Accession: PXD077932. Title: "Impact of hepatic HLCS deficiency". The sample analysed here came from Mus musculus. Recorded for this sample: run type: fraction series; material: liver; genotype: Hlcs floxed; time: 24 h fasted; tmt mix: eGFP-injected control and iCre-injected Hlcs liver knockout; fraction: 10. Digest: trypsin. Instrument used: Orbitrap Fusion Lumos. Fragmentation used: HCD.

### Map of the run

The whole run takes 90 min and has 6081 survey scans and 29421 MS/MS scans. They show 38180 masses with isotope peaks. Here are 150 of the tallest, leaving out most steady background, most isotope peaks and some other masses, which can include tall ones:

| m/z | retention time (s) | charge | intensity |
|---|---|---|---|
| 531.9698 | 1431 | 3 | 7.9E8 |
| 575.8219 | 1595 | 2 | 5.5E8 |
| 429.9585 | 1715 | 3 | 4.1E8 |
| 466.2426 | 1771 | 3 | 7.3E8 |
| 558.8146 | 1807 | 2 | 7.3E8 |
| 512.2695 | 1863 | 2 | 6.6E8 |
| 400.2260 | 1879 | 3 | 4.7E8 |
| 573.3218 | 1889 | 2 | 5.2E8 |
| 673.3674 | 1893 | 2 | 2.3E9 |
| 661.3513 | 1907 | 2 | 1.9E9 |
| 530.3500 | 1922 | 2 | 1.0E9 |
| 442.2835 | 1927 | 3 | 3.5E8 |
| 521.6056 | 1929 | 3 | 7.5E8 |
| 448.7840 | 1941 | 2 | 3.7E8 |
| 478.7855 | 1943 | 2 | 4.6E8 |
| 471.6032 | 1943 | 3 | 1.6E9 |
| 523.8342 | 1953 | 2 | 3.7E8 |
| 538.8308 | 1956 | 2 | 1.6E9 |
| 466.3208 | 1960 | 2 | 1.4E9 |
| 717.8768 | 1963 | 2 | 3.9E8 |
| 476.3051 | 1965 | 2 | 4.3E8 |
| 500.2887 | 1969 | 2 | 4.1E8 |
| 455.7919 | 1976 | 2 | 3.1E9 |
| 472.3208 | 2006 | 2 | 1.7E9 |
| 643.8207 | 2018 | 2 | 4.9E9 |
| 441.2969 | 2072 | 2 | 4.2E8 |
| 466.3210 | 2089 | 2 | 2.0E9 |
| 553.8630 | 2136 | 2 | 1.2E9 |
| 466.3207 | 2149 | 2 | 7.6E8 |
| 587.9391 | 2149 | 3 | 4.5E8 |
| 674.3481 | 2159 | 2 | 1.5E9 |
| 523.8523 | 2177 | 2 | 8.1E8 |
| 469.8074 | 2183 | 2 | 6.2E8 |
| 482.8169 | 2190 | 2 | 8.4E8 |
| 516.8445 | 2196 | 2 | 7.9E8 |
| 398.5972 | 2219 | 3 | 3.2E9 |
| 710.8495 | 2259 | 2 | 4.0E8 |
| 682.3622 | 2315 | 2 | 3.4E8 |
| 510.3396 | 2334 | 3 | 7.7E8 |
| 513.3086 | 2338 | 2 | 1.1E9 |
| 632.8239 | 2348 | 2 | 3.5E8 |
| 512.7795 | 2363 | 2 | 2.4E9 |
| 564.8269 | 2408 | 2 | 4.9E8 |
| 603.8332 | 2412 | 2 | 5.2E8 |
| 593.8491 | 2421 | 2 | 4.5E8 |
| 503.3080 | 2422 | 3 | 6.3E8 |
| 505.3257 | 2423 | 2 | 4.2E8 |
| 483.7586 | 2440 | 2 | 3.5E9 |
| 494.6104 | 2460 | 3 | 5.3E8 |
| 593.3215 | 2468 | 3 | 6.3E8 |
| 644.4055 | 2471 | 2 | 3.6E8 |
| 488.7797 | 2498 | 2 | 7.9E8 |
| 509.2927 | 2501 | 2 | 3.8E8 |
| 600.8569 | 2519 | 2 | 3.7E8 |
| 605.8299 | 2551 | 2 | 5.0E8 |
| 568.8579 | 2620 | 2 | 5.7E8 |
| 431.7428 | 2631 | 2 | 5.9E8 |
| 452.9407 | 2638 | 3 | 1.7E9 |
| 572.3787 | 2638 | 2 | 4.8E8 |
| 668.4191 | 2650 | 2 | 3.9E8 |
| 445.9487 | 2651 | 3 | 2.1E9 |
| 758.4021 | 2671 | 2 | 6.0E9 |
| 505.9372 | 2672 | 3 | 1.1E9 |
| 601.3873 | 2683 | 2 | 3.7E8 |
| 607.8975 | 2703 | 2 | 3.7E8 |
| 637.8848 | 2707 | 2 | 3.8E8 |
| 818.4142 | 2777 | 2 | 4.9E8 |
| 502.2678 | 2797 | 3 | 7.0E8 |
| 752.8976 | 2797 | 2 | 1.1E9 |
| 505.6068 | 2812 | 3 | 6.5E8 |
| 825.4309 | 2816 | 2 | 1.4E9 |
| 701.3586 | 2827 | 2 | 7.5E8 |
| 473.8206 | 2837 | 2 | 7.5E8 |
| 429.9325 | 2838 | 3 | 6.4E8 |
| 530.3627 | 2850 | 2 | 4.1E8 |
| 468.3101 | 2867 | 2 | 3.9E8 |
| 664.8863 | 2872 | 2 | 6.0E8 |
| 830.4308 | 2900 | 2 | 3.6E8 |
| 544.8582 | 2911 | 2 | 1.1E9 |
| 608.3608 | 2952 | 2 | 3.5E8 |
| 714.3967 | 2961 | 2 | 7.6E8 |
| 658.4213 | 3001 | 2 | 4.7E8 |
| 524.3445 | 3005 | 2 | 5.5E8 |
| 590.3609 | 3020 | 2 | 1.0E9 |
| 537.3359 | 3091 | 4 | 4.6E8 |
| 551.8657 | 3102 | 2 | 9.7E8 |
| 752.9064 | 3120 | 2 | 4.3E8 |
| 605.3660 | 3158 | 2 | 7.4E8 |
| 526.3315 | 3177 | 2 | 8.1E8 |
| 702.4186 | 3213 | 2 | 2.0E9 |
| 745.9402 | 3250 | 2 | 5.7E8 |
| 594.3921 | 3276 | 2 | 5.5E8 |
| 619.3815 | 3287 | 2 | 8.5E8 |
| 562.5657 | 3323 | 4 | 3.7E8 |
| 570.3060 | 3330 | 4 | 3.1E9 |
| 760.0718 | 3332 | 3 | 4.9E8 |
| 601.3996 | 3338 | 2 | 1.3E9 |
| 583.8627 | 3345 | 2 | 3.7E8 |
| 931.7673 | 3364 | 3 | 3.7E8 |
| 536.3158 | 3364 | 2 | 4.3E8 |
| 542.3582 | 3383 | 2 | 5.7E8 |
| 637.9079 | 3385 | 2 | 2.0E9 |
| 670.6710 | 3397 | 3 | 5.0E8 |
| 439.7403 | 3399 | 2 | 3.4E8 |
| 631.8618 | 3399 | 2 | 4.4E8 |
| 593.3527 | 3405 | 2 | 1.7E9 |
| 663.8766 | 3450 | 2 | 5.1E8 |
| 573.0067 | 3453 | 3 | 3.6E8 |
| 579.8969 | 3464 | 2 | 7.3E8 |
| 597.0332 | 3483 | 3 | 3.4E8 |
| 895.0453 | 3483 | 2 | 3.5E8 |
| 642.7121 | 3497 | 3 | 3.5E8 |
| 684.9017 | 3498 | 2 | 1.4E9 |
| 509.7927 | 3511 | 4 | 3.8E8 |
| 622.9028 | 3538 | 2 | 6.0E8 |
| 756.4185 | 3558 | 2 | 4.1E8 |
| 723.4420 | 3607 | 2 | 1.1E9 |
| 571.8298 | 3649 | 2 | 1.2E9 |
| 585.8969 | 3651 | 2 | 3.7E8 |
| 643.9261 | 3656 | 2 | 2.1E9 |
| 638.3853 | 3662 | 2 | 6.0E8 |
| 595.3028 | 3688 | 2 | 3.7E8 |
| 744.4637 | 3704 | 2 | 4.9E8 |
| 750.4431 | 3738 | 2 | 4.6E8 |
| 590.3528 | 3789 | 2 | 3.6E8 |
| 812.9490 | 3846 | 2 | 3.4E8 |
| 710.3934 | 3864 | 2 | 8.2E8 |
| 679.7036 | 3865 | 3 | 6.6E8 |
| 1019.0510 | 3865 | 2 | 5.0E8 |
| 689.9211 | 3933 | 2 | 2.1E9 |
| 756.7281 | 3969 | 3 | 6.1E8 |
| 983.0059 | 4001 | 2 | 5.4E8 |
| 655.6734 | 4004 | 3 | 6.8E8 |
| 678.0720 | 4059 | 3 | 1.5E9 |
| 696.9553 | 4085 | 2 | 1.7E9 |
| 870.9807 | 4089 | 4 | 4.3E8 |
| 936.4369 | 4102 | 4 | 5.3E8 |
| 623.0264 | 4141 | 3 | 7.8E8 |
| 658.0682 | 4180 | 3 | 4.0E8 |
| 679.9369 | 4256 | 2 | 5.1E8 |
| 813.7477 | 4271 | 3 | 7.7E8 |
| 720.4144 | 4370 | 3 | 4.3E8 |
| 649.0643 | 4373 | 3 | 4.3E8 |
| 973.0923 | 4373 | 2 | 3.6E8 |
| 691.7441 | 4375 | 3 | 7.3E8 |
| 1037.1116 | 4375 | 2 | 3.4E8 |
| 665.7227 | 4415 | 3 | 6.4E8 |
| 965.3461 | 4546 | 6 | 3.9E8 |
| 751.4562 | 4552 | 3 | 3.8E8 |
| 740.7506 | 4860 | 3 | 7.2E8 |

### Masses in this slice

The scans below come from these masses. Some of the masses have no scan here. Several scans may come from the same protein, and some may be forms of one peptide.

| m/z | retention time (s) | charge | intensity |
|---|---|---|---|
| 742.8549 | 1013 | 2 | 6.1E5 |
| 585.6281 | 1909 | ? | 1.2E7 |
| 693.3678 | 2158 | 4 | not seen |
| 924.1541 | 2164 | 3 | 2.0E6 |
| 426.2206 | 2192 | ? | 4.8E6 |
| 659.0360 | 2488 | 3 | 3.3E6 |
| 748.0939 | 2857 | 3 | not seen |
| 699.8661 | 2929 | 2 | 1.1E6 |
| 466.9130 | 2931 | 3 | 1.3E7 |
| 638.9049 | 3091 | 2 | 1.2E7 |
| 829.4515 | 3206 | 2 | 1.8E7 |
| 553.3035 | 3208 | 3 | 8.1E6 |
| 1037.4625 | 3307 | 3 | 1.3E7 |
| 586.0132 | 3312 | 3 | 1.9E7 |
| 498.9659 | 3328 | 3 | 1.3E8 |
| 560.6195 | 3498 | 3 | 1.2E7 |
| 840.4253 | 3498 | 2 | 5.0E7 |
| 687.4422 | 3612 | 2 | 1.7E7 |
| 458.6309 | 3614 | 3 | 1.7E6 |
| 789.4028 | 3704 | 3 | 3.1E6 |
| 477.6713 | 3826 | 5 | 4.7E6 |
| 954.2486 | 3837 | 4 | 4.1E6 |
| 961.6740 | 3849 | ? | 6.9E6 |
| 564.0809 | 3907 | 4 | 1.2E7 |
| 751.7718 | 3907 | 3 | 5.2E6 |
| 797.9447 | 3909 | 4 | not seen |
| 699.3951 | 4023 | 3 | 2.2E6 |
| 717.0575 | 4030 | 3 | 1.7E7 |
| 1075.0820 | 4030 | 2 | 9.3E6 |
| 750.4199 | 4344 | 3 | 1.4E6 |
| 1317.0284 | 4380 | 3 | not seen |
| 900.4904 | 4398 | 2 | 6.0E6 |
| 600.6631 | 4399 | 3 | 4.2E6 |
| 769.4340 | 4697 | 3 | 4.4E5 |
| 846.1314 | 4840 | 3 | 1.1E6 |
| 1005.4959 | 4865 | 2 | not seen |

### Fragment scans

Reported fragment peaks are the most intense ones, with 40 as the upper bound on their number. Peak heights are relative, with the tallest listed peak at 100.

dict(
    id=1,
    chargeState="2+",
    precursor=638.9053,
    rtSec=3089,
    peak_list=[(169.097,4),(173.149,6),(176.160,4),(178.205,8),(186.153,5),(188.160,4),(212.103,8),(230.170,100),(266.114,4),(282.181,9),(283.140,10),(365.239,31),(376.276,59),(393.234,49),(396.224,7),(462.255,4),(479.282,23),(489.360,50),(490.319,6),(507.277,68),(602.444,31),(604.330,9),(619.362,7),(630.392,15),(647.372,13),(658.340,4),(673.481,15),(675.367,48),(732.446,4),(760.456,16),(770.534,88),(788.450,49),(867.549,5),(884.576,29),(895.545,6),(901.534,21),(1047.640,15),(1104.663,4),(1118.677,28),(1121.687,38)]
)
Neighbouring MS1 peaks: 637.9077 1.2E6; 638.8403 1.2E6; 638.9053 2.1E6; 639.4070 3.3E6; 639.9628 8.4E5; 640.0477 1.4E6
Best candidate: [TMT6plex]-YNPAIIK[TMT6plex]
Est. probability: 99%
From: Complement component C8 beta chain (C8b, Q8BH35)
Ions assigned: internal PA 169.097, internal NP 212.103, intact tag 230.170, internal PAI 282.181, internal NPA 283.140, a1 365.239, y1 376.276, b1 393.234, internal NPAI 396.224, a2 479.282, y2 489.360, b2 507.277, y3 602.444, b3 604.330, parent-NH3++ 630.392, a4 647.372, b4-NH3 658.340, y4 673.481, b4 675.367, a5 760.456, y5 770.534, b5 788.450, y6-NH3 867.549, y6 884.576, b6 901.534

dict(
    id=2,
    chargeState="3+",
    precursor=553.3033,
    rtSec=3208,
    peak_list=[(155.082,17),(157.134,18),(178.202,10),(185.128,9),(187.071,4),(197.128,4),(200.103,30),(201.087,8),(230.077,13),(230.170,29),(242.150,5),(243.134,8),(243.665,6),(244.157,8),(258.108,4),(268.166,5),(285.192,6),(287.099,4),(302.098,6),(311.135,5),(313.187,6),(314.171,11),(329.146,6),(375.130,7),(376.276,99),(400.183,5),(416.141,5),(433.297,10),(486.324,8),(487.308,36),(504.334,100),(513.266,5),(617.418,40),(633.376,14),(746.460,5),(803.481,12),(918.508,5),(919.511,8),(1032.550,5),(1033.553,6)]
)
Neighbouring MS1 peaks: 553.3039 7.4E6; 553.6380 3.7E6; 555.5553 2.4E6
Best candidate: GAAIEALNDGELQK[TMT6plex]
Est. probability: 99%
From: Hsc70-interacting protein (St13, Q99L47)
Ions assigned: internal AI-CO 157.134, internal AI 185.128, internal GE 187.071, b3 200.103, internal EA 201.087, internal ND 230.077, intact tag 230.170, internal LQ 242.150, internal IE 243.134, y2-NH3++ 244.157, a4 285.192, internal NDG 287.099, internal DGE 302.098, b4 313.187, internal AIE 314.171, y1 376.276, internal LNDG 400.183, internal NDGE 416.141, y2-H2O 486.324, y2-NH3 487.308, y2 504.334, b6 513.266, y3 617.418, y4 746.460, y5 803.481, y6 918.508, y7 1032.550, y7 isotope 1033.553

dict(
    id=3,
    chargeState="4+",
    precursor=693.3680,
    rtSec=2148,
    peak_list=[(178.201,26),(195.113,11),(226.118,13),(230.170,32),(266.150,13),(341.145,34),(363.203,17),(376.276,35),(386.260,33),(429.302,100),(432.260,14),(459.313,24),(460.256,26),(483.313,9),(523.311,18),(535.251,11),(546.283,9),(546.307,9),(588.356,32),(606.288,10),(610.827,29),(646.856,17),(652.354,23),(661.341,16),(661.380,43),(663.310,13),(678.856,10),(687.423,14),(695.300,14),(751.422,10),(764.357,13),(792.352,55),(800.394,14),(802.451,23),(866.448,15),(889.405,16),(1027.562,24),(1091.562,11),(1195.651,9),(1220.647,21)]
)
Best candidate: AK[TMT6plex]PPPGGEQEPPPPAPQDVEM[Oxidation]K[TMT6plex]
Est. probability: 90%
From: 26S proteasome non-ATPase regulatory subunit 3 (Psmd3, P14685)
Ions assigned: intact tag 230.170, internal PPA 266.150, internal PQD 341.145, internal PPPA 363.203, y1 376.276, b2 429.302, y2-CH4SO 459.313, internal PPPPA 460.256, y2 523.311, internal PPPGGE 535.251, y7++ 546.283, b9++ 546.307, y3-CH4SO 588.356, internal PPAPQD 606.288, b10++ 610.827, y10-CH4SO++ 646.856, y3 652.354, y10++ 678.856, y4-CH4SO 687.423, y4 751.422, y5-CH4SO 802.451, y5 866.448, y7-CH4SO 1027.562, y7 1091.562, y9-CH4SO 1195.651, b10 1220.647

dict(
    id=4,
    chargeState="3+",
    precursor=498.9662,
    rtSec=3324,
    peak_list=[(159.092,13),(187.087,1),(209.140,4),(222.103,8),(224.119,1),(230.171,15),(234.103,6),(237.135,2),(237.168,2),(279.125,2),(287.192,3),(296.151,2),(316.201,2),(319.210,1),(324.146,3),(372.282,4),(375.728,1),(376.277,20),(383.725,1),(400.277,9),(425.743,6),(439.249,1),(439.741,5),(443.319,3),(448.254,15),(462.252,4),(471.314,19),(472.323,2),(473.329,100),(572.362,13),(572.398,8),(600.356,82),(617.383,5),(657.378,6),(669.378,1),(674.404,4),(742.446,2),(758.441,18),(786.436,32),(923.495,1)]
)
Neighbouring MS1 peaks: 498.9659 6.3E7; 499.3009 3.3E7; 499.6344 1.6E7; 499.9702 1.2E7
Best candidate: [TMT6plex]-GLAEWHVPK[TMT6plex]
Est. probability: 99%
From: Kynurenine/alpha-aminoadipate aminotransferase, mitochondrial (Aadat, Q9WVM8)
Ions assigned: immonium W 159.092, internal HV-CO 209.140, intact tag 230.171, internal HV 237.135, y2++ 237.168, b1 287.192, internal WH-CO 296.151, internal WH 324.146, a2 372.282, y1 376.277, b2 400.277, a3 443.319, b6++ 462.252, b3 471.314, y2 473.329, a4 572.362, y3 572.398, b4 600.356, a5 758.441, b5 786.436, b6 923.495

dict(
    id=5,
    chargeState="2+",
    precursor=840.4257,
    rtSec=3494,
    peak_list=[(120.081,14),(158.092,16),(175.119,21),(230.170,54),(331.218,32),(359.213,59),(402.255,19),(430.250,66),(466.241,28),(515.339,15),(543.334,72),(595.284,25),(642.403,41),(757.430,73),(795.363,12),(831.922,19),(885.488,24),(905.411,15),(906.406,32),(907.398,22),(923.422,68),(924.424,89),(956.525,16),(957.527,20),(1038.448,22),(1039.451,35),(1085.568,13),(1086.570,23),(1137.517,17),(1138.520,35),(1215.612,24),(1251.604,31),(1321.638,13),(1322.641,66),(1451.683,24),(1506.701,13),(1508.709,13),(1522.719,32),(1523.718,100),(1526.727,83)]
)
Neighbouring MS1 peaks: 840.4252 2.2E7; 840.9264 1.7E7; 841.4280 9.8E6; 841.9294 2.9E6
Best candidate: [TMT6plex]-EALVDQAEEFSGR
Est. probability: 99%
From: Cytochrome P450 2A5 (Cyp2a5, P20852) (or a close relative)
Ions assigned: immonium F 120.081, y1-NH3 158.092, y1 175.119, intact tag 230.170, a1 331.218, b1 359.213, a2 402.255, b2 430.250, y4 466.241, a3 515.339, b3 543.334, y5 595.284, b4 642.403, b5 757.430, y7 795.363, b6 885.488, y8-H2O 905.411, y8 923.422, b7 956.525, b7 isotope 957.527, y9 1038.448, b8 1085.568, y10 1137.517, y12 1321.638

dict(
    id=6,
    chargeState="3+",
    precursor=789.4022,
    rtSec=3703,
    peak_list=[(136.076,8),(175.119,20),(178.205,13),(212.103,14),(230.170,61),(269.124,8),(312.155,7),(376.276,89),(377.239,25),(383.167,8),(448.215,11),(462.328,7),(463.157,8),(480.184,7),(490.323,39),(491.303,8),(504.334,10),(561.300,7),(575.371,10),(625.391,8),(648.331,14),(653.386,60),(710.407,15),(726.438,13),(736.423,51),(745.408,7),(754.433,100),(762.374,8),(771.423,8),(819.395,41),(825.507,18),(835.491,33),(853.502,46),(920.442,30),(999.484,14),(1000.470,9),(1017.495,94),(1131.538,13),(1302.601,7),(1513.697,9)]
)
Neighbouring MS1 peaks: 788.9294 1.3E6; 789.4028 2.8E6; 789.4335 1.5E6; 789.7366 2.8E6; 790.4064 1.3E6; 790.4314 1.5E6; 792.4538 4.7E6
Best candidate: [TMT6plex]-FLYTVPNGNNPTGNSLTGDR
Est. probability: 99%
From: Kynurenine/alpha-aminoadipate aminotransferase, mitochondrial (Aadat, Q9WVM8)
Ions assigned: immonium Y 136.076, y1 175.119, internal PN 212.103, intact tag 230.170, internal PNG 269.124, b1 377.239, internal PNGN 383.167, y4 448.215, a2 462.328, b2 490.323, y5 561.300, a3 625.391, y6 648.331, b3 653.386, a4 726.438, b4-H2O 736.423, b4 754.433, y7 762.374, y8 819.395, a5 825.507, b5-H2O 835.491, b5 853.502, y9 920.442, y10-H2O 999.484, y10-NH3 1000.470, y10 1017.495, y11 1131.538, y13 1302.601, y15 1513.697

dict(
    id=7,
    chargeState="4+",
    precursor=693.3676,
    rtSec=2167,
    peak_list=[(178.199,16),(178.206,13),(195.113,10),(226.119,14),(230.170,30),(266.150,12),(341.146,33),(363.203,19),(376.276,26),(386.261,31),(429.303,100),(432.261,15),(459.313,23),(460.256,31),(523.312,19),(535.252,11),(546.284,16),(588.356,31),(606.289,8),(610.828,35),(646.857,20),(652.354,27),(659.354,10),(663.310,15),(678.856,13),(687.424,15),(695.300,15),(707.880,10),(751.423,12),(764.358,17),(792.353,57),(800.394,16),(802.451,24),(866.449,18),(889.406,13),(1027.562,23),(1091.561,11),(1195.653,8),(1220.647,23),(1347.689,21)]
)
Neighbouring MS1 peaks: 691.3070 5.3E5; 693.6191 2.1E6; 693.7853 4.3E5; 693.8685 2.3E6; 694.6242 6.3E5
The same precursor as scan 3 and at about the same time. Recurring here: scan 3's y1, y2, y3, y4, y5, y7, y7++ and y10++.
Best candidate: AK[TMT6plex]PPPGGEQEPPPPAPQDVEM[Oxidation]K[TMT6plex]
Est. probability: 90%
From: 26S proteasome non-ATPase regulatory subunit 3 (Psmd3, P14685)
Ions assigned: intact tag 230.170, internal PPA 266.150, internal PQD 341.146, internal PPPA 363.203, y1 376.276, b2 429.303, y2-CH4SO 459.313, internal PPPPA 460.256, y2 523.312, internal PPPGGE 535.252, y7++ 546.284, y3-CH4SO 588.356, internal PPAPQD 606.289, b10++ 610.828, y10-CH4SO++ 646.857, y3 652.354, b11++ 659.354, y10++ 678.856, y4-CH4SO 687.424, b12++ 707.880, y4 751.423, y5-CH4SO 802.451, y5 866.449, y7-CH4SO 1027.562, y7 1091.561, y9-CH4SO 1195.653, b10 1220.647

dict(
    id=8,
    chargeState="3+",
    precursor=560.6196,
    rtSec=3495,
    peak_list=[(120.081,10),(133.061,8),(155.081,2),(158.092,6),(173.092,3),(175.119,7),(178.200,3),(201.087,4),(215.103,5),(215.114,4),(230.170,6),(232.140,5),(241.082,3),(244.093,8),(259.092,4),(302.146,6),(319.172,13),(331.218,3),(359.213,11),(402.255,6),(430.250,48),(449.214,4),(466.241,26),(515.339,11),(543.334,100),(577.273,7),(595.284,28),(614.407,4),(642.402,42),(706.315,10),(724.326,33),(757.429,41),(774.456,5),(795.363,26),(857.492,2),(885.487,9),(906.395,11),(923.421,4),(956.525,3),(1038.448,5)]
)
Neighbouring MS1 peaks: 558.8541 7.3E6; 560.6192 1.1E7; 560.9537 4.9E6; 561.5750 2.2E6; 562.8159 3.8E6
The same neutral mass as scan 5, in a different charge state and at about the same time. Shared peaks include that scan's b6, b7, y1, y4, y5, y7, y8 and y9.
Best candidate: [TMT6plex]-EALVDQAEEFSGR
Est. probability: 99%
From: Cytochrome P450 2A5 (Cyp2a5, P20852) (or a close relative)
Ions assigned: immonium F 120.081, y1-NH3 158.092, internal AE-CO 173.092, y1 175.119, internal AE 201.087, internal VD 215.103, y2-NH3 215.114, intact tag 230.170, y2 232.140, internal EE-H2O 241.082, internal DQ 244.093, internal EE 259.092, y3-NH3 302.146, y3 319.172, a1 331.218, b1 359.213, a2 402.255, b2 430.250, y4-NH3 449.214, y4 466.241, a3 515.339, b3 543.334, y5-H2O 577.273, y5 595.284, a4 614.407, b4 642.402, y6-H2O 706.315, y6 724.326, b5 757.429, y7 795.363, a6 857.492, b6 885.487, y8-NH3 906.395, y8 923.421, b7 956.525, y9 1038.448

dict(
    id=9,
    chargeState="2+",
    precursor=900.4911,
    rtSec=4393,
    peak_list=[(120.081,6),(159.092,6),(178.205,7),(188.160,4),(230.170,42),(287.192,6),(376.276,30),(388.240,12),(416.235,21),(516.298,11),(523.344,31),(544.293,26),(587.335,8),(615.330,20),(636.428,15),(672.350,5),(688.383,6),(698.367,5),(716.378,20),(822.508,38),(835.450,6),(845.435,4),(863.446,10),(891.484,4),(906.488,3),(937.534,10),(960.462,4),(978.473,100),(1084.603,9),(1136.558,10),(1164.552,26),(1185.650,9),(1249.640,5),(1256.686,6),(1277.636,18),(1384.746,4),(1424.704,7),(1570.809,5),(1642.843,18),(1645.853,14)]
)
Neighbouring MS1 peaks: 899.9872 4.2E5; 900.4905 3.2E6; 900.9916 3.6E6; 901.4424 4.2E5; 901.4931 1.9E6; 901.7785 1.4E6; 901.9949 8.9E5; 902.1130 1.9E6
Best candidate: [TMT6plex]-GEQATFDWLFK[TMT6plex]
Est. probability: 99%
From: Cytochrome P450 2A5 (Cyp2a5, P20852) (or a close relative)
Ions assigned: immonium F 120.081, immonium W 159.092, intact tag 230.170, b1 287.192, y1 376.276, a2 388.240, b2 416.235, a3 516.298, y2 523.344, b3 544.293, a4 587.335, b4 615.330, y3 636.428, a5 688.383, b5-H2O 698.367, b5 716.378, y4 822.508, a6 835.450, b6-H2O 845.435, b6 863.446, parent-H2O++ 891.484, y5 937.534, b7-H2O 960.462, b7 978.473, y6 1084.603, a8 1136.558, b8 1164.552, y7 1185.650, a9 1249.640, y8 1256.686, b9 1277.636, y9 1384.746, b10 1424.704

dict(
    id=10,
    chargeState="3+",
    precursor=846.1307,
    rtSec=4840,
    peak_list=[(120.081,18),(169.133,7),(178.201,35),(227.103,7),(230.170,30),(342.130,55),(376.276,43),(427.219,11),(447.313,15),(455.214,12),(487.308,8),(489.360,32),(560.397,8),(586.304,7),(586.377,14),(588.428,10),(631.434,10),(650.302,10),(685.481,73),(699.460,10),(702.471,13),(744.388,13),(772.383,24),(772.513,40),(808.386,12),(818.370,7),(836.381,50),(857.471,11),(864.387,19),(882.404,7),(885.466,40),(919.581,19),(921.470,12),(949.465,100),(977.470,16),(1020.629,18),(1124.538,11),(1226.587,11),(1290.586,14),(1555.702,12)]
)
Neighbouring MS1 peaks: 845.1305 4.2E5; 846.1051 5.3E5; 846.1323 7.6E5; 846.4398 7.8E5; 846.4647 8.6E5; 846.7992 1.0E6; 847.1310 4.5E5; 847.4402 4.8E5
Best candidate: [TMT6plex]-M[Oxidation]GESWIPEDLLTFSPVLK[TMT6plex]
Est. probability: 99%
From: Heme A synthase COX15 (Cox15, Q8BJ03)
Ions assigned: immonium F 120.081, internal PE 227.103, intact tag 230.170, internal PED 342.130, y1 376.276, internal IPED 455.214, y2 489.360, b4-CH4SO 586.304, y3 588.428, b4 650.302, y4 685.481, b5-CH4SO 772.383, y5 772.513, a5 808.386, b5-H2O 818.370, b5 836.381, b6-CH4SO 885.466, y6 919.581, a6 921.470, b6 949.465, y7 1020.629, b9-CH4SO 1226.587, b9 1290.586
Another precursor seems to contribute: [TMT6plex]-WSSC[Carbamidomethyl]NIFSTQDHAAAAIAK[TMT6plex] (3+, m/z 846.11): y2 447.313, y3 560.397, y4 631.434, y5 702.471, b5 864.387, b6 977.470, b7 1124.538, b11 1555.702

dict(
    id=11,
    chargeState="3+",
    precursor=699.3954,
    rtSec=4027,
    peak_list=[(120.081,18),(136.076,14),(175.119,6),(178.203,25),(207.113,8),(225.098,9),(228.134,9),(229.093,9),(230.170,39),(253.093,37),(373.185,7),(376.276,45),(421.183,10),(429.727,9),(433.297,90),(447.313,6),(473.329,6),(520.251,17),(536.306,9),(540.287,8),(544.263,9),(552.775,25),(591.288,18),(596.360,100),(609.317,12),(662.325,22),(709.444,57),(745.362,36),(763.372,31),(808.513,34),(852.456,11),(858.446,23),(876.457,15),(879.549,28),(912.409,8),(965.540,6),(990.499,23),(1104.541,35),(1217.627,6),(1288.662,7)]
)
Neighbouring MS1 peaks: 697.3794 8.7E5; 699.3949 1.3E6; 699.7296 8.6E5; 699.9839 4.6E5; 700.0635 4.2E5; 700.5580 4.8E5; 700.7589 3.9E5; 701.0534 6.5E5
Best candidate: DHPAVAATLNNLAVLYGK[TMT6plex]
Est. probability: 99%
From: Kinesin light chain 4 (Klc4, Q9DBS5) (or a close relative)
Ions assigned: immonium Y 136.076, a2 225.098, internal LN 228.134, internal NN 229.093, intact tag 230.170, b2 253.093, b8-H2O++ 373.185, y1 376.276, b4 421.183, b9-H2O++ 429.727, y2 433.297, b5 520.251, b11-NH3++ 544.263, b11++ 552.775, b6 591.288, y3 596.360, b12++ 609.317, b7 662.325, y4 709.444, b8-H2O 745.362, b8 763.372, y5 808.513, b9-H2O 858.446, b9 876.457, y6 879.549, b10 990.499, b11 1104.541, b12 1217.627, b13 1288.662

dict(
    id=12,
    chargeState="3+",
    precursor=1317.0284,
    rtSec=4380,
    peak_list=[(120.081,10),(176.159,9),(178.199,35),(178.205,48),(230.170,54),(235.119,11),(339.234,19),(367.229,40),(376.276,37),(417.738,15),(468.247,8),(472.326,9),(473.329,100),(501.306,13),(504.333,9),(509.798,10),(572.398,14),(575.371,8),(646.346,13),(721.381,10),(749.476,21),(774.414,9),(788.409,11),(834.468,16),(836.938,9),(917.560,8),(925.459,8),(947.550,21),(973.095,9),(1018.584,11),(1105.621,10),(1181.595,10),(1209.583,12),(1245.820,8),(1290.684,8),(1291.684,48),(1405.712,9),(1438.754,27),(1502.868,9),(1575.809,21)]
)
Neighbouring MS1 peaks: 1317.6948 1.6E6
Best candidate: [TMT6plex]-HPQELLASADFHPVPSIIGFNNDEYGWIVPK[TMT6plex]
Est. probability: 90%
From: Carboxylic ester hydrolase (Ces2g, E9PV38)
Ions assigned: immonium F 120.081, intact tag 230.170, internal HP 235.119, a1 339.234, b1 367.229, y1 376.276, b5++ 417.738, internal PQEL 468.247, y2 473.329, b7++ 509.798, y3 572.398, b10++ 646.346, b4 721.381, b12++ 788.409, b5 834.468, b13++ 836.938, b6 947.550, b7 1018.584, b8 1105.621, b10 1291.684, b11 1438.754, b12 1575.809

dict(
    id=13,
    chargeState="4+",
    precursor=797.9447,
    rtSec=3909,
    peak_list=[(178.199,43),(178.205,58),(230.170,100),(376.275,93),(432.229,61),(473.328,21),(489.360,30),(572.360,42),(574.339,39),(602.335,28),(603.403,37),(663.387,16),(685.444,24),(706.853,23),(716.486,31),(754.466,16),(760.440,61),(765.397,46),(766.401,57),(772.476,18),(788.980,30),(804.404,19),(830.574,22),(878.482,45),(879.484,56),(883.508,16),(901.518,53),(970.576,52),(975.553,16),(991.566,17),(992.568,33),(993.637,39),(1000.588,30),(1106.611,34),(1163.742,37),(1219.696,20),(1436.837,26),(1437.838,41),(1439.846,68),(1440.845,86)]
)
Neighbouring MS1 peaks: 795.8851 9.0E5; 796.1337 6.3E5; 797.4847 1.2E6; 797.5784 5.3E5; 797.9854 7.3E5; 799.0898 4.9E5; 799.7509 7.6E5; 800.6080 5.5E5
Best candidate: [TMT6plex]-LSAAISEVVSQTPAPSTHAAAPLPGTEK[TMT6plex]
Est. probability: 90%
From: a variant or close relative of Calpastatin (Cast, P51125)
Ions assigned: intact tag 230.170, y1 376.275, a3 473.328, b4 572.360, y4 663.387, b5 685.444, b6-H2O 754.466, y5 760.440, b6 772.476, y16-H2O++ 878.482, b7-H2O 883.508, b7 901.518, y7 970.576, b8 1000.588
Another precursor seems to contribute: [TMT6plex]-SDGIYIINLK[TMT6plex] (2+, m/z 797.48): b2 432.229, y2 489.360, b4 602.335, y3 603.403, y4 716.486, b5 765.397, b7 991.566

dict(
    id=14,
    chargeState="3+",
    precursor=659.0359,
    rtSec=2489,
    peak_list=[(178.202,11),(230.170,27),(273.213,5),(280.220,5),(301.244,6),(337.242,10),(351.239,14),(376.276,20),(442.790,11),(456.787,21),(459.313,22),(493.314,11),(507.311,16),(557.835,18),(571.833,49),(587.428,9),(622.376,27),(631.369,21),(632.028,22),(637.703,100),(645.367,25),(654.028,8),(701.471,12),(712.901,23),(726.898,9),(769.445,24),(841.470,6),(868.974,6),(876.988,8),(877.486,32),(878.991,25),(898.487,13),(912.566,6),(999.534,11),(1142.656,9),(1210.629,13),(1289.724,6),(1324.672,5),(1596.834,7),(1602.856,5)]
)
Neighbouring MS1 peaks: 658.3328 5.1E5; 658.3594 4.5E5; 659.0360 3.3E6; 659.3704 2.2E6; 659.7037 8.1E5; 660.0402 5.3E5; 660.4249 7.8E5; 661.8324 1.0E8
Best candidate: [TMT6plex]-K[TMT6plex]NPNTEFYM[Oxidation]K[TMT6plex]
Est. probability: 99%
From: Cytochrome P450 2A5 (Cyp2a5, P20852) (or a close relative)
Ions assigned: intact tag 230.170, b2++ 351.239, y1 376.276, b4++ 456.787, y2-CH4SO 459.313, b5++ 507.311, b6++ 571.833, b1 587.428, y3-CH4SO 622.376, parent-CH4SO+++ 637.703, b7++ 645.367, b2 701.471, b8++ 726.898, y4-CH4SO 769.445, y5-CH4SO 898.487, b4 912.566, y6-CH4SO 999.534, b6 1142.656, y8-CH4SO 1210.629, b7 1289.724, y9-CH4SO 1324.672

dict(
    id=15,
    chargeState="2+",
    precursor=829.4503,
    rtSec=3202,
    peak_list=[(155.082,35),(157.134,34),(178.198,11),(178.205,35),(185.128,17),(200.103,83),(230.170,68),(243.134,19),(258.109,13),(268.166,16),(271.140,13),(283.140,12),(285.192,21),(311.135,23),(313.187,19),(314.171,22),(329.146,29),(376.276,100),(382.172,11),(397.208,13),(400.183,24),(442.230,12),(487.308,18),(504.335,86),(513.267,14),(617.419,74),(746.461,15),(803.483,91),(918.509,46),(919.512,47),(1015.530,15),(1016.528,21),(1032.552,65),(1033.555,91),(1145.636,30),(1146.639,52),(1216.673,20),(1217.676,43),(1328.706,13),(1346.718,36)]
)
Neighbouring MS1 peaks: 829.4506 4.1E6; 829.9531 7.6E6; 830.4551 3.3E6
The same neutral mass as scan 2, in a different charge state and at about the same time. Shared peaks include scan 2's b6, y1, y2, y3, y4, y5, y6 and y7.
Best candidate: GAAIEALNDGELQK[TMT6plex]
Est. probability: 99%
From: Hsc70-interacting protein (St13, Q99L47)
Ions assigned: internal AI-CO 157.134, internal AI 185.128, b3 200.103, intact tag 230.170, internal IE 243.134, a4 285.192, b4 313.187, internal AIE 314.171, y1 376.276, internal LNDG 400.183, b5 442.230, y2-NH3 487.308, y2 504.335, b6 513.267, y3 617.419, y4 746.461, y5 803.483, y6 918.509, y6 isotope 919.512, y7-NH3 1015.530, y7 1032.552, y8 1145.636, y9 1216.673

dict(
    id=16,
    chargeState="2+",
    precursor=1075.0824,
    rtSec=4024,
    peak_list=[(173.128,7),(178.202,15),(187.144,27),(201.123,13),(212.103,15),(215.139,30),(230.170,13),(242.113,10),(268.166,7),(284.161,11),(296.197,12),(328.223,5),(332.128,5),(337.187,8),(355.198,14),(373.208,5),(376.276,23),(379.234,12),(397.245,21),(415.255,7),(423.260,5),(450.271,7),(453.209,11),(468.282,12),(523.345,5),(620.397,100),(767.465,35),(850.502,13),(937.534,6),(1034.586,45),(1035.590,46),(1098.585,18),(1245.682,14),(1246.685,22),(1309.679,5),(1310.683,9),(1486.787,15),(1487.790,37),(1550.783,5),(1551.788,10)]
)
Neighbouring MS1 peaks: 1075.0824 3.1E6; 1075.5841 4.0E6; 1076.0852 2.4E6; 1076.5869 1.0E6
Best candidate: TLISLAPGSPNPSM[Oxidation]FPFK[TMT6plex]
Est. probability: 95%
From: Kynurenine/alpha-aminoadipate aminotransferase, mitochondrial (Aadat, Q9WVM8)
Ions assigned: internal IS-CO 173.128, a2 187.144, internal IS 201.123, internal PN 212.103, b2 215.139, intact tag 230.170, internal PGS 242.113, b3 328.223, internal PSM[Oxidation] 332.128, y1 376.276, b4-H2O 397.245, b4 415.255, internal PGSPN 453.209, y2 523.345, y3 620.397, y4 767.465, y5-CH4SO 850.502, b10 937.534, y7-CH4SO 1034.586, y7-CH4SO isotope 1035.590, y7 1098.585, y9-CH4SO 1245.682, y9 1309.679, y12-CH4SO 1486.787, y12 1550.783, y12 isotope 1551.788

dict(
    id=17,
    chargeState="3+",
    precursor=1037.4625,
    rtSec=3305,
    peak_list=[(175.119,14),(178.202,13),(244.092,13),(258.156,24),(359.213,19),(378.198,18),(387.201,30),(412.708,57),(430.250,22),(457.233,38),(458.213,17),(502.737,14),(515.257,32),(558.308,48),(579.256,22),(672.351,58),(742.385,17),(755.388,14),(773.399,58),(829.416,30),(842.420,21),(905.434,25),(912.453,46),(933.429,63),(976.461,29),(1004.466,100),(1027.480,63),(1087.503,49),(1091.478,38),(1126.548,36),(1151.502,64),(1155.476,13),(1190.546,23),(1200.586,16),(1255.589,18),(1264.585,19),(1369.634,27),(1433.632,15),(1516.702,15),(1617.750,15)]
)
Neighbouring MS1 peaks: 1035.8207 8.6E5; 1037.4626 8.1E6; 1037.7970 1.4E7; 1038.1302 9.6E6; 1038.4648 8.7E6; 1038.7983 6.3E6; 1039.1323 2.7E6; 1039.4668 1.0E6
Best candidate: [TMT6plex]-EAQNTC[Carbamidomethyl]AM[Oxidation]LTTFNEVDM[Dioxidation]SNIQEMR
Est. probability: 25%
Alternatives: [TMT6plex]-EAQNTC[Carbamidomethyl]AM[Oxidation]LTTFNEVDMSNIQEM[Dioxidation]R, probability 10%
The doubt is over which residue is modified.
From: Dihydrolipoyllysine-residue succinyltransferase component of 2-oxoglutarate dehydrogenase complex, mitochondrial (Dlst, Q9D2G2), if the peptide is right
Ions assigned for the leading candidate: y1 175.119, b1 359.213, b2 430.250, b3 558.308, b4 672.351, b5-H2O 755.388, b5 773.399, a6 905.434, b6 933.429, b7 1004.466, b8-CH4SO 1087.503, b8 1151.502, y9 1155.476, b9-CH4SO 1200.586, b9 1264.585

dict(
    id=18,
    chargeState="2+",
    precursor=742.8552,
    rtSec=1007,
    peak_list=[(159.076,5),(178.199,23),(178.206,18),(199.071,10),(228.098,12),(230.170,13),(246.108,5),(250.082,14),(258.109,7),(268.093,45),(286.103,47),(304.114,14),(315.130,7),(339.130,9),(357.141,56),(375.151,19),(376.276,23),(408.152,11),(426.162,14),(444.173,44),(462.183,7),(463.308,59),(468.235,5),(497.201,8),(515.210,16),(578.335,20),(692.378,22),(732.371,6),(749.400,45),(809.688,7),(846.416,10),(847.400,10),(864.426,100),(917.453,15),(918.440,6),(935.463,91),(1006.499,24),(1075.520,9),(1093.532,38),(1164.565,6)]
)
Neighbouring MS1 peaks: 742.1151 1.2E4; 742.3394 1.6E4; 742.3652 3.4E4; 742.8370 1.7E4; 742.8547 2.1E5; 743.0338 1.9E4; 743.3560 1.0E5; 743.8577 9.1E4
Best candidate: unidentified

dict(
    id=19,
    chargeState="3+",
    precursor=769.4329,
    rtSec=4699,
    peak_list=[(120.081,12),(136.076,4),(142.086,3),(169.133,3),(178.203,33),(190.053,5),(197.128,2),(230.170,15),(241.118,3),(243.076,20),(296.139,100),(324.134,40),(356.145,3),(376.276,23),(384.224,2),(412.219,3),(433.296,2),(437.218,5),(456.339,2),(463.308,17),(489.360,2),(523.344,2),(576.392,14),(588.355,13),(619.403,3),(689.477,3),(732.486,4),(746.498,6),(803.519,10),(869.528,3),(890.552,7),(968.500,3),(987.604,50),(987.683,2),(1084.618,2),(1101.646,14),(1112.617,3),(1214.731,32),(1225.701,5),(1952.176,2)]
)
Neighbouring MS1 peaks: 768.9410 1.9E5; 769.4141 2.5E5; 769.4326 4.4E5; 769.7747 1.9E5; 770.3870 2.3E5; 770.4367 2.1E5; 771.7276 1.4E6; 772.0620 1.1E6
Best candidate: unknown

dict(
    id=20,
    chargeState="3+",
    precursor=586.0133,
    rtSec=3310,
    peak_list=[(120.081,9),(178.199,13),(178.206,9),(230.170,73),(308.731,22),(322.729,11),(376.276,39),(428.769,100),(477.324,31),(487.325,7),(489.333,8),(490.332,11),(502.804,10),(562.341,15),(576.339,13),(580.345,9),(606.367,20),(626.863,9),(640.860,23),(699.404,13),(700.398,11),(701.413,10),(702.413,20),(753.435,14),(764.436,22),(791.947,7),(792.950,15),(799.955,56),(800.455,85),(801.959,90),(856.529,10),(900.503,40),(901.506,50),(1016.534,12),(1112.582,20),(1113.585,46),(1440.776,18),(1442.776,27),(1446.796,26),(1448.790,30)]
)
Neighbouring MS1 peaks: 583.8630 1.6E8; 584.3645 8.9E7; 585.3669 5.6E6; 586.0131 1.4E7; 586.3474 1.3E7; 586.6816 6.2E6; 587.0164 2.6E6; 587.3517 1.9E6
Best candidate: [TMT6plex]-GK[TMT6plex]PDFFETK[TMT6plex]
Est. probability: 99%
From: Complement component C8 beta chain (C8b, Q8BH35)
Ions assigned: immonium F 120.081, intact tag 230.170, b2++ 322.729, y1 376.276, b4++ 428.769, y2 477.324, y3 606.367, y4 753.435, b4 856.529, y5 900.503, y7 1112.582

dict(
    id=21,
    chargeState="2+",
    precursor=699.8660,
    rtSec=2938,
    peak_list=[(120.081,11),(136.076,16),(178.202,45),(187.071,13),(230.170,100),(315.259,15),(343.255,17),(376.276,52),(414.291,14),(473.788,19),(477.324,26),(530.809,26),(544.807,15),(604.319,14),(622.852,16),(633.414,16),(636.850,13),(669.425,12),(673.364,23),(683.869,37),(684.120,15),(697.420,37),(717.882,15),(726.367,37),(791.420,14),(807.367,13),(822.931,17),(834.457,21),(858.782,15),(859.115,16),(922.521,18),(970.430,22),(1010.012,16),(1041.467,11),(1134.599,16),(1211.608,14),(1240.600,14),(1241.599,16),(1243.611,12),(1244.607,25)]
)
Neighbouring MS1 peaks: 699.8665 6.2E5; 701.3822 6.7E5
Best candidate: [TMT6plex]-SFFDC[Carbamidomethyl]HK[TMT6plex]
Est. probability: 85%
From: Retinoid-inducible serine carboxypeptidase (Scpep1, Q920A5)
Ions assigned: immonium F 120.081, intact tag 230.170, y1 376.276, y3 673.364, b4 726.367

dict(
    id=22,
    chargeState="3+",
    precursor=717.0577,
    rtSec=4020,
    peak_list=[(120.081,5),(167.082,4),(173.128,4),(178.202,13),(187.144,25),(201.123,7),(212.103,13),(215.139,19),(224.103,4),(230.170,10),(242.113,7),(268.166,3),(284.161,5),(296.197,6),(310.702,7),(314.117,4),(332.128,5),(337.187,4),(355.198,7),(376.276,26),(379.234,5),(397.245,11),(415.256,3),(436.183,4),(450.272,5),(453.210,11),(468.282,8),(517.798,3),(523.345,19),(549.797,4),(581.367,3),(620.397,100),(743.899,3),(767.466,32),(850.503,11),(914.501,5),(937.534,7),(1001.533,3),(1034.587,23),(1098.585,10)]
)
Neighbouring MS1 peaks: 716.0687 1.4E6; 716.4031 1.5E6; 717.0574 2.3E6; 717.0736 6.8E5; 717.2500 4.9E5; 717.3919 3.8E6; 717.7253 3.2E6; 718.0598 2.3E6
Same neutral mass as scan 16, at another charge and at about the same time. Shared peaks include scan 16's b2, b4, b10, y1, y2, y3, y4 and y7.
Best candidate: TLISLAPGSPNPSM[Oxidation]FPFK[TMT6plex]
Est. probability: 98%
From: Kynurenine/alpha-aminoadipate aminotransferase, mitochondrial (Aadat, Q9WVM8)
Ions assigned: immonium F 120.081, internal IS-CO 173.128, a2 187.144, internal IS 201.123, internal PN 212.103, b2 215.139, internal PGS-H2O 224.103, intact tag 230.170, internal PGS 242.113, y3++ 310.702, internal PSM[Oxidation]-H2O 314.117, internal PSM[Oxidation] 332.128, y1 376.276, b4-H2O 397.245, b4 415.256, internal PGSPN 453.210, y7-CH4SO++ 517.798, y2 523.345, y7++ 549.797, b6-H2O 581.367, y3 620.397, y4 767.466, y5-CH4SO 850.503, y5 914.501, b10 937.534, y6 1001.533, y7-CH4SO 1034.587, y7 1098.585

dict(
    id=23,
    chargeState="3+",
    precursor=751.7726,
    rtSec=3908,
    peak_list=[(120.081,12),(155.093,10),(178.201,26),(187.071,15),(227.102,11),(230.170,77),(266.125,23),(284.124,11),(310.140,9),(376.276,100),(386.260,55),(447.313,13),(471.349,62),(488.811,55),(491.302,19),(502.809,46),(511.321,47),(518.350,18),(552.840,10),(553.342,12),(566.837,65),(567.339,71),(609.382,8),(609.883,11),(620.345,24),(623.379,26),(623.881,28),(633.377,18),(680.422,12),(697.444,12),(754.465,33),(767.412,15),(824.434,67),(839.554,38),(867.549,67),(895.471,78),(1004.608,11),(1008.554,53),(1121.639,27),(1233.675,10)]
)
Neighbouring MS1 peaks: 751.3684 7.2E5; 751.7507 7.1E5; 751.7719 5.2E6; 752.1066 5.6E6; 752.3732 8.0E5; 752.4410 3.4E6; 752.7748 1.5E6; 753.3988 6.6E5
Best candidate: LK[TMT6plex]PEGLHQLLAGFEDK[TMT6plex]
Est. probability: 99%
From: Inosine triphosphate pyrophosphatase (Itpa, Q9D892)
Ions assigned: immonium F 120.081, internal EG 187.071, internal PE 227.102, intact tag 230.170, internal HQ 266.125, internal PEG 284.124, y1 376.276, b2 471.349, y2 491.302, b7++ 502.809, b8++ 566.837, b8++ isotope 567.339, y3 620.345, b9++ 623.379, b9++ isotope 623.881, b4-NH3 680.422, b4 697.444, b5 754.465, y4 767.412, y5 824.434, a6 839.554, b6 867.549, y6 895.471, b7 1004.608, y7 1008.554, y8 1121.639

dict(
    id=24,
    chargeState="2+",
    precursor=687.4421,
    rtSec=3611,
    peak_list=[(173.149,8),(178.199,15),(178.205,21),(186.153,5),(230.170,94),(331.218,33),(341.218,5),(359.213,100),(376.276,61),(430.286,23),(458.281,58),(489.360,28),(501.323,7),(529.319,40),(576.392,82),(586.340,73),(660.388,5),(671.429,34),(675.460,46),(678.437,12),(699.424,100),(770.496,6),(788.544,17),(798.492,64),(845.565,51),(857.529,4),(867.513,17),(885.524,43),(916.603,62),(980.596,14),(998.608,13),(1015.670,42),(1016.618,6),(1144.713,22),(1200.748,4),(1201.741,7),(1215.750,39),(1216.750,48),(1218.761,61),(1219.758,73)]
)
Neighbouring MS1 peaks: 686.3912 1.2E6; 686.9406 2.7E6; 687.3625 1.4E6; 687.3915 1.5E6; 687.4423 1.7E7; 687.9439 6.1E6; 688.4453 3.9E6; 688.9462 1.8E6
Best candidate: [TMT6plex]-EVAGLVSLK[TMT6plex]
Est. probability: 99%
From: Large ribosomal subunit protein uL11m (Mrpl11, Q9CQF0)
Ions assigned: intact tag 230.170, a1 331.218, internal VAGL 341.218, b1 359.213, y1 376.276, a2 430.286, b2 458.281, y2 489.360, a3 501.323, b3 529.319, y3 576.392, b4 586.340, a5 671.429, y4 675.460, parent-H2O++ 678.437, b5 699.424, a6 770.496, y5 788.544, b6 798.492, y6 845.565, a7 857.529, b7-H2O 867.513, b7 885.524, y7 916.603, b8-H2O 980.596, b8 998.608, y8 1015.670

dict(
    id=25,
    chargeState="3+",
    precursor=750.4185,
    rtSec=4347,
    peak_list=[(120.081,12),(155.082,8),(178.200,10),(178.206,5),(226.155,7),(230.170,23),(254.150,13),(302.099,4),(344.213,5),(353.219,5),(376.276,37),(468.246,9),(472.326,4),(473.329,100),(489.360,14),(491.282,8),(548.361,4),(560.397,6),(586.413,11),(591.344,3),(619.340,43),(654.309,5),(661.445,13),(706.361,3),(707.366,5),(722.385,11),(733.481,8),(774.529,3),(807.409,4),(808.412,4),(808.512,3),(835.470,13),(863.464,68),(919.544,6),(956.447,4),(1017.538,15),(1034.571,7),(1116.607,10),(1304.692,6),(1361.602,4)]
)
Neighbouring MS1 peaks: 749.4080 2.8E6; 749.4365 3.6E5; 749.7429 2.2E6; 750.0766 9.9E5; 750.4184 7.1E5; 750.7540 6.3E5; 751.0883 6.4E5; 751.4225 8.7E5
Best candidate: [TMT6plex]-NFQMIPGVVDGEFLPK[TMT6plex]
Est. probability: 99%
From: Carboxylic ester hydrolase (Ces2g, E9PV38)
Ions assigned: immonium F 120.081, internal PG 155.082, intact tag 230.170, internal PGV 254.150, internal DGE 302.099, b1 344.213, internal PGVV 353.219, y1 376.276, internal PGVVD 468.246, y2 473.329, b2 491.282, y3 586.413, a3 591.344, b3 619.340, y4 733.481, a5 835.470, b5 863.464, y6 919.544, b7 1017.538, y7 1034.571, b8 1116.607
Another precursor seems to contribute: [TMT6plex]-VDFDTM[Oxidation]STTDLLTALK[TMT6plex] (3+, m/z 749.07): y2 489.360, y3 560.397, y4 661.445, b4 706.361, y5 774.529, b5 807.409

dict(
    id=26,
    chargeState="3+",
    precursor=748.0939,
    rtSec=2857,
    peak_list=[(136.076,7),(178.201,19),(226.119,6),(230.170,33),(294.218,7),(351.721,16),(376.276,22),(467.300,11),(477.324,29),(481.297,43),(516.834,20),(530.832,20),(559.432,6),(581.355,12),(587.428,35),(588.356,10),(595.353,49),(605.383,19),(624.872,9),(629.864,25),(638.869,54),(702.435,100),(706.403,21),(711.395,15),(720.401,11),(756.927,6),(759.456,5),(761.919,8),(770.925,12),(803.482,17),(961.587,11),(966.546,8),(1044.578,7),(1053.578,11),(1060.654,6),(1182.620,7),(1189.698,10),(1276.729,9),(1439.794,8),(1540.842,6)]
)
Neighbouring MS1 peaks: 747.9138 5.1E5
Best candidate: [TMT6plex]-K[TMT6plex]PYNVESYTPQTK[TMT6plex]
Est. probability: 99%
From: Complement component C8 beta chain (C8b, Q8BH35)
Ions assigned: immonium Y 136.076, internal PQ 226.119, intact tag 230.170, b1++ 294.218, y4++ 351.721, y1 376.276, y2 477.324, b4++ 481.297, b5++ 530.832, a1 559.432, b1 587.428, y3-NH3 588.356, b6++ 595.353, y3 605.383, b7-H2O++ 629.864, b7++ 638.869, y4 702.435, b8-H2O++ 711.395, b8++ 720.401, b9-H2O++ 761.919, b9++ 770.925, y5 803.482, b4 961.587, y6 966.546, y7 1053.578, b5 1060.654, y8 1182.620, b6 1189.698, b7 1276.729, b8 1439.794, b9 1540.842

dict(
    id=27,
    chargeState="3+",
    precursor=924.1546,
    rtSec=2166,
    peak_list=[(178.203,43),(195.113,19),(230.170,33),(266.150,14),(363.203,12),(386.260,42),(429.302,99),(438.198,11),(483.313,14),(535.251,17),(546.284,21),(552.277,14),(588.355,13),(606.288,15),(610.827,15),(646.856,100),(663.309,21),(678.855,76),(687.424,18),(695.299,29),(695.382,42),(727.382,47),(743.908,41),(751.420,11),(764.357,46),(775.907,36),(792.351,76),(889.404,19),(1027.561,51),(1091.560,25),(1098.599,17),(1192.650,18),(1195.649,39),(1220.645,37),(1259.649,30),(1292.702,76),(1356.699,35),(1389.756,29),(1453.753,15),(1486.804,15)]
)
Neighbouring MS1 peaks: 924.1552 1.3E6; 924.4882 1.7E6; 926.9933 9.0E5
The same neutral mass as scan 7, in a different charge state and at about the same time. The peaks in common include scan 7's b2, b10, b10++, y4, y7, y7++ and y10++.
Best candidate: AK[TMT6plex]PPPGGEQEPPPPAPQDVEM[Oxidation]K[TMT6plex]
Est. probability: 90%
From: 26S proteasome non-ATPase regulatory subunit 3 (Psmd3, P14685)
Ions assigned: intact tag 230.170, internal PPA 266.150, internal PPPA 363.203, b2 429.302, internal PPGGE 438.198, internal PPPGGE 535.251, y7++ 546.284, y3-CH4SO 588.355, internal PPAPQD 606.288, b10++ 610.827, y10-CH4SO++ 646.856, y10++ 678.855, y4-CH4SO 687.424, y11-CH4SO++ 695.382, y11++ 727.382, y12-CH4SO++ 743.908, y4 751.420, y12++ 775.907, y7-CH4SO 1027.561, y7 1091.560, y8-CH4SO 1098.599, a10 1192.650, y9-CH4SO 1195.649, b10 1220.645, y9 1259.649, y10-CH4SO 1292.702, y10 1356.699, y11-CH4SO 1389.756, y11 1453.753, y12-CH4SO 1486.804

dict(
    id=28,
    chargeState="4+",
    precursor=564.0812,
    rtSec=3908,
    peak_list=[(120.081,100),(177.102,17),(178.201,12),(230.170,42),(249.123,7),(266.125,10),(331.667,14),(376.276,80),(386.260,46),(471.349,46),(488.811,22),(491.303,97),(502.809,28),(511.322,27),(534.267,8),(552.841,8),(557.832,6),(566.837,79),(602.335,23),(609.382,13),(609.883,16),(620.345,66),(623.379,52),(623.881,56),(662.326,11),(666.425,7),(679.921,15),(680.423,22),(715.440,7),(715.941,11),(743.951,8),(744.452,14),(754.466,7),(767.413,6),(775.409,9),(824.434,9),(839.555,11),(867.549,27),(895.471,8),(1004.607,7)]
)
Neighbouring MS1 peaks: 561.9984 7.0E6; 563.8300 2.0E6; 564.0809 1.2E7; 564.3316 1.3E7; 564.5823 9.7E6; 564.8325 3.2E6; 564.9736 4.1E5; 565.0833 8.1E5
Same neutral mass as scan 23, in a different charge state and at about the same time. Recurring here: that scan's b8++, b9++, y1, y2, y3, y4, y5 and y6.
Best candidate: LK[TMT6plex]PEGLHQLLAGFEDK[TMT6plex]
Est. probability: 99%
From: Inosine triphosphate pyrophosphatase (Itpa, Q9D892)
Ions assigned: immonium F 120.081, intact tag 230.170, internal HQ 266.125, y1 376.276, b2 471.349, y2 491.303, b7++ 502.809, internal PEGLH 534.267, b8-H2O++ 557.832, b8++ 566.837, y3-H2O 602.335, y3 620.345, b9++ 623.379, b9++ isotope 623.881, internal PEGLHQ 662.326, b10++ 679.921, b4-NH3 680.423, b11++ 715.440, b11++ isotope 715.941, b12++ 743.951, b12++ isotope 744.452, b5 754.466, y4 767.413, y5 824.434, a6 839.555, b6 867.549, y6 895.471, b7 1004.607

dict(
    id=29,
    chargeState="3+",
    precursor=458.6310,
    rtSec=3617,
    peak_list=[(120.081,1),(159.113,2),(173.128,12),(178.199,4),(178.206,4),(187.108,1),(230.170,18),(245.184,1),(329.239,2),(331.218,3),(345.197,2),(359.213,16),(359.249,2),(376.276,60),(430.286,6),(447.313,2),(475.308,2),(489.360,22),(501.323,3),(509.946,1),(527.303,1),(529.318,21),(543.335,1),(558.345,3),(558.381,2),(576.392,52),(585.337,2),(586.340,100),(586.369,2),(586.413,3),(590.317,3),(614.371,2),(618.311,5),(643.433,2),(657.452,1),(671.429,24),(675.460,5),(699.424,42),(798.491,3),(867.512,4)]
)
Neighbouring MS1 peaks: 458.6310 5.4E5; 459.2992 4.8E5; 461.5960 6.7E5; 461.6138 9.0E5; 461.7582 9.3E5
Same neutral mass as scan 24, at another charge and at about the same time. Shared peaks include that scan's b3, b4, b5, b6, y1, y2, y3 and y4.
Best candidate: [TMT6plex]-EVAGLVSLK[TMT6plex]
Est. probability: 99%
From: Large ribosomal subunit protein uL11m (Mrpl11, Q9CQF0)
Ions assigned: internal VS-CO 159.113, internal VS 187.108, intact tag 230.170, y2++ 245.184, a1 331.218, b1 359.213, y1-NH3 359.249, y1 376.276, a2 430.286, y2 489.360, a3 501.323, b3 529.318, a4 558.345, y3-H2O 558.381, y3 576.392, b4 586.340, y4-H2O 657.452, a5 671.429, y4 675.460, b5 699.424, b6 798.491, b7-H2O 867.512

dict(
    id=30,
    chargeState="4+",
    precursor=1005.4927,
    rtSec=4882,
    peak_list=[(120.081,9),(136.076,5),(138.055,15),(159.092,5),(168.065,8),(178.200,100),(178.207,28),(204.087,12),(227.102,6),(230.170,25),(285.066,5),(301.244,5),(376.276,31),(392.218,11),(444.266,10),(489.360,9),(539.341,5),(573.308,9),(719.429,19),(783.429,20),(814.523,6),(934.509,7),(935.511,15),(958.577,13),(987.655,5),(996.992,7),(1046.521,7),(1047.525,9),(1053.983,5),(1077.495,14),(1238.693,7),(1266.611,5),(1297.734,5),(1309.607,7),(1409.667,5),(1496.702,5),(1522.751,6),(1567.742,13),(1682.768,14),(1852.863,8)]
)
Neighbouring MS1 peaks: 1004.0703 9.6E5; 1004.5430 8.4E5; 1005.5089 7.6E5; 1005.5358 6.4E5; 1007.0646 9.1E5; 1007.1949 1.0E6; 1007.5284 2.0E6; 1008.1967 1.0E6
Best candidate: no reliable match

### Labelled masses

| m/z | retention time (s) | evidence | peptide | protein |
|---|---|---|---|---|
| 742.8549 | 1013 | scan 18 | no label | - |
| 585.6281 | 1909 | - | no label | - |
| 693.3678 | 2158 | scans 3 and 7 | AK[TMT6plex]PPPGGEQEPPPPAPQDVEM[Oxidation]K[TMT6plex] | Psmd3 |
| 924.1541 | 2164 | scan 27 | AK[TMT6plex]PPPGGEQEPPPPAPQDVEM[Oxidation]K[TMT6plex] | Psmd3 |
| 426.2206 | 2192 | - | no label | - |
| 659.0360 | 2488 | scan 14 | [TMT6plex]-K[TMT6plex]NPNTEFYM[Oxidation]K[TMT6plex] | Cyp2a5 (or a close relative) |
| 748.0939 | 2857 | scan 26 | [TMT6plex]-K[TMT6plex]PYNVESYTPQTK[TMT6plex] | C8b |
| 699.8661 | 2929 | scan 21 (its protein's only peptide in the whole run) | [TMT6plex]-SFFDC[Carbamidomethyl]HK[TMT6plex] | Scpep1 (rests on one peptide) |
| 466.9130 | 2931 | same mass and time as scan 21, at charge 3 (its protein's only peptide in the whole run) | [TMT6plex]-SFFDC[Carbamidomethyl]HK[TMT6plex] | Scpep1 (rests on one peptide) |
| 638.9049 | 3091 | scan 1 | [TMT6plex]-YNPAIIK[TMT6plex] | C8b |
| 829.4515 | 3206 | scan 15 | GAAIEALNDGELQK[TMT6plex] | St13 |
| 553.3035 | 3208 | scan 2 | GAAIEALNDGELQK[TMT6plex] | St13 |
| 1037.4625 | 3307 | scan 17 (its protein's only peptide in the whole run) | [TMT6plex]-EAQNTC[Carbamidomethyl]AM[Oxidation]LTTFNEVDM[Dioxidation]SNIQEMR (only a guess) | Dlst, if the peptide is right (rests on one peptide) |
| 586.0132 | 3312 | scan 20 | [TMT6plex]-GK[TMT6plex]PDFFETK[TMT6plex] | C8b |
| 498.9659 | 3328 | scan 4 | [TMT6plex]-GLAEWHVPK[TMT6plex] | Aadat |
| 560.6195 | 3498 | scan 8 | [TMT6plex]-EALVDQAEEFSGR | Cyp2a5 (or a close relative) |
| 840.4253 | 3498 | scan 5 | [TMT6plex]-EALVDQAEEFSGR | Cyp2a5 (or a close relative) |
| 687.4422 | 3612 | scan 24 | [TMT6plex]-EVAGLVSLK[TMT6plex] | Mrpl11 |
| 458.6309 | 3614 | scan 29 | [TMT6plex]-EVAGLVSLK[TMT6plex] | Mrpl11 |
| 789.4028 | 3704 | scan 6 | [TMT6plex]-FLYTVPNGNNPTGNSLTGDR | Aadat |
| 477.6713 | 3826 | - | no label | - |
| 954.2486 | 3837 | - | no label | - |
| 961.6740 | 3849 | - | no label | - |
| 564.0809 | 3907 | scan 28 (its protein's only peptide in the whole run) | LK[TMT6plex]PEGLHQLLAGFEDK[TMT6plex] | Itpa (rests on one peptide) |
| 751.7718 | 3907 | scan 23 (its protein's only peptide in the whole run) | LK[TMT6plex]PEGLHQLLAGFEDK[TMT6plex] | Itpa (rests on one peptide) |
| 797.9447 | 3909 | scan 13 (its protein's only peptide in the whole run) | [TMT6plex]-LSAAISEVVSQTPAPSTHAAAPLPGTEK[TMT6plex] | a variant or close relative of Cast (rests on one peptide) |
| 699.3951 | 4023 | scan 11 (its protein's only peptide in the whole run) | DHPAVAATLNNLAVLYGK[TMT6plex] | Klc4 (or a close relative) (rests on one peptide) |
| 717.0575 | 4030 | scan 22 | TLISLAPGSPNPSM[Oxidation]FPFK[TMT6plex] | Aadat |
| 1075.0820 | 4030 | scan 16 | TLISLAPGSPNPSM[Oxidation]FPFK[TMT6plex] | Aadat |
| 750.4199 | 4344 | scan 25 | [TMT6plex]-NFQMIPGVVDGEFLPK[TMT6plex] | Ces2g |
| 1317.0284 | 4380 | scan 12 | [TMT6plex]-HPQELLASADFHPVPSIIGFNNDEYGWIVPK[TMT6plex] | Ces2g |
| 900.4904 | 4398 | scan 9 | [TMT6plex]-GEQATFDWLFK[TMT6plex] | Cyp2a5 (or a close relative) |
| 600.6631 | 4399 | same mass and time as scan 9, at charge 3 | [TMT6plex]-GEQATFDWLFK[TMT6plex] | Cyp2a5 (or a close relative) |
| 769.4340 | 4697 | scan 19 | no label | - |
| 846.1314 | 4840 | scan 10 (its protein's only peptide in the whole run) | [TMT6plex]-M[Oxidation]GESWIPEDLLTFSPVLK[TMT6plex] | Cox15 (rests on one peptide) |
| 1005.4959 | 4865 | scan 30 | no label | - |

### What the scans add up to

- Scans 1, 20 and 26: 3 peptides of Complement component C8 beta chain (C8b, Q8BH35). These scans cover residues 32-40, 211-223 and 457-463 of its 589 residues.
- Scans 4, 6, 16 and 22: 3 peptides of Kynurenine/alpha-aminoadipate aminotransferase, mitochondrial (Aadat, Q9WVM8). These scans cover residues 32-49, 193-212 and 343-351 of its 425 residues.
- Scans 5, 8, 9 and 14: 3 peptides of Cytochrome P450 2A5 (Cyp2a5, P20852). These scans cover residues 89-112 and 280-289 of its 494 residues. Each could also come from a close relative.
- Scans 12 and 25: 2 peptides of Carboxylic ester hydrolase (Ces2g, E9PV38). These scans cover residues 307-353 of its 560 residues.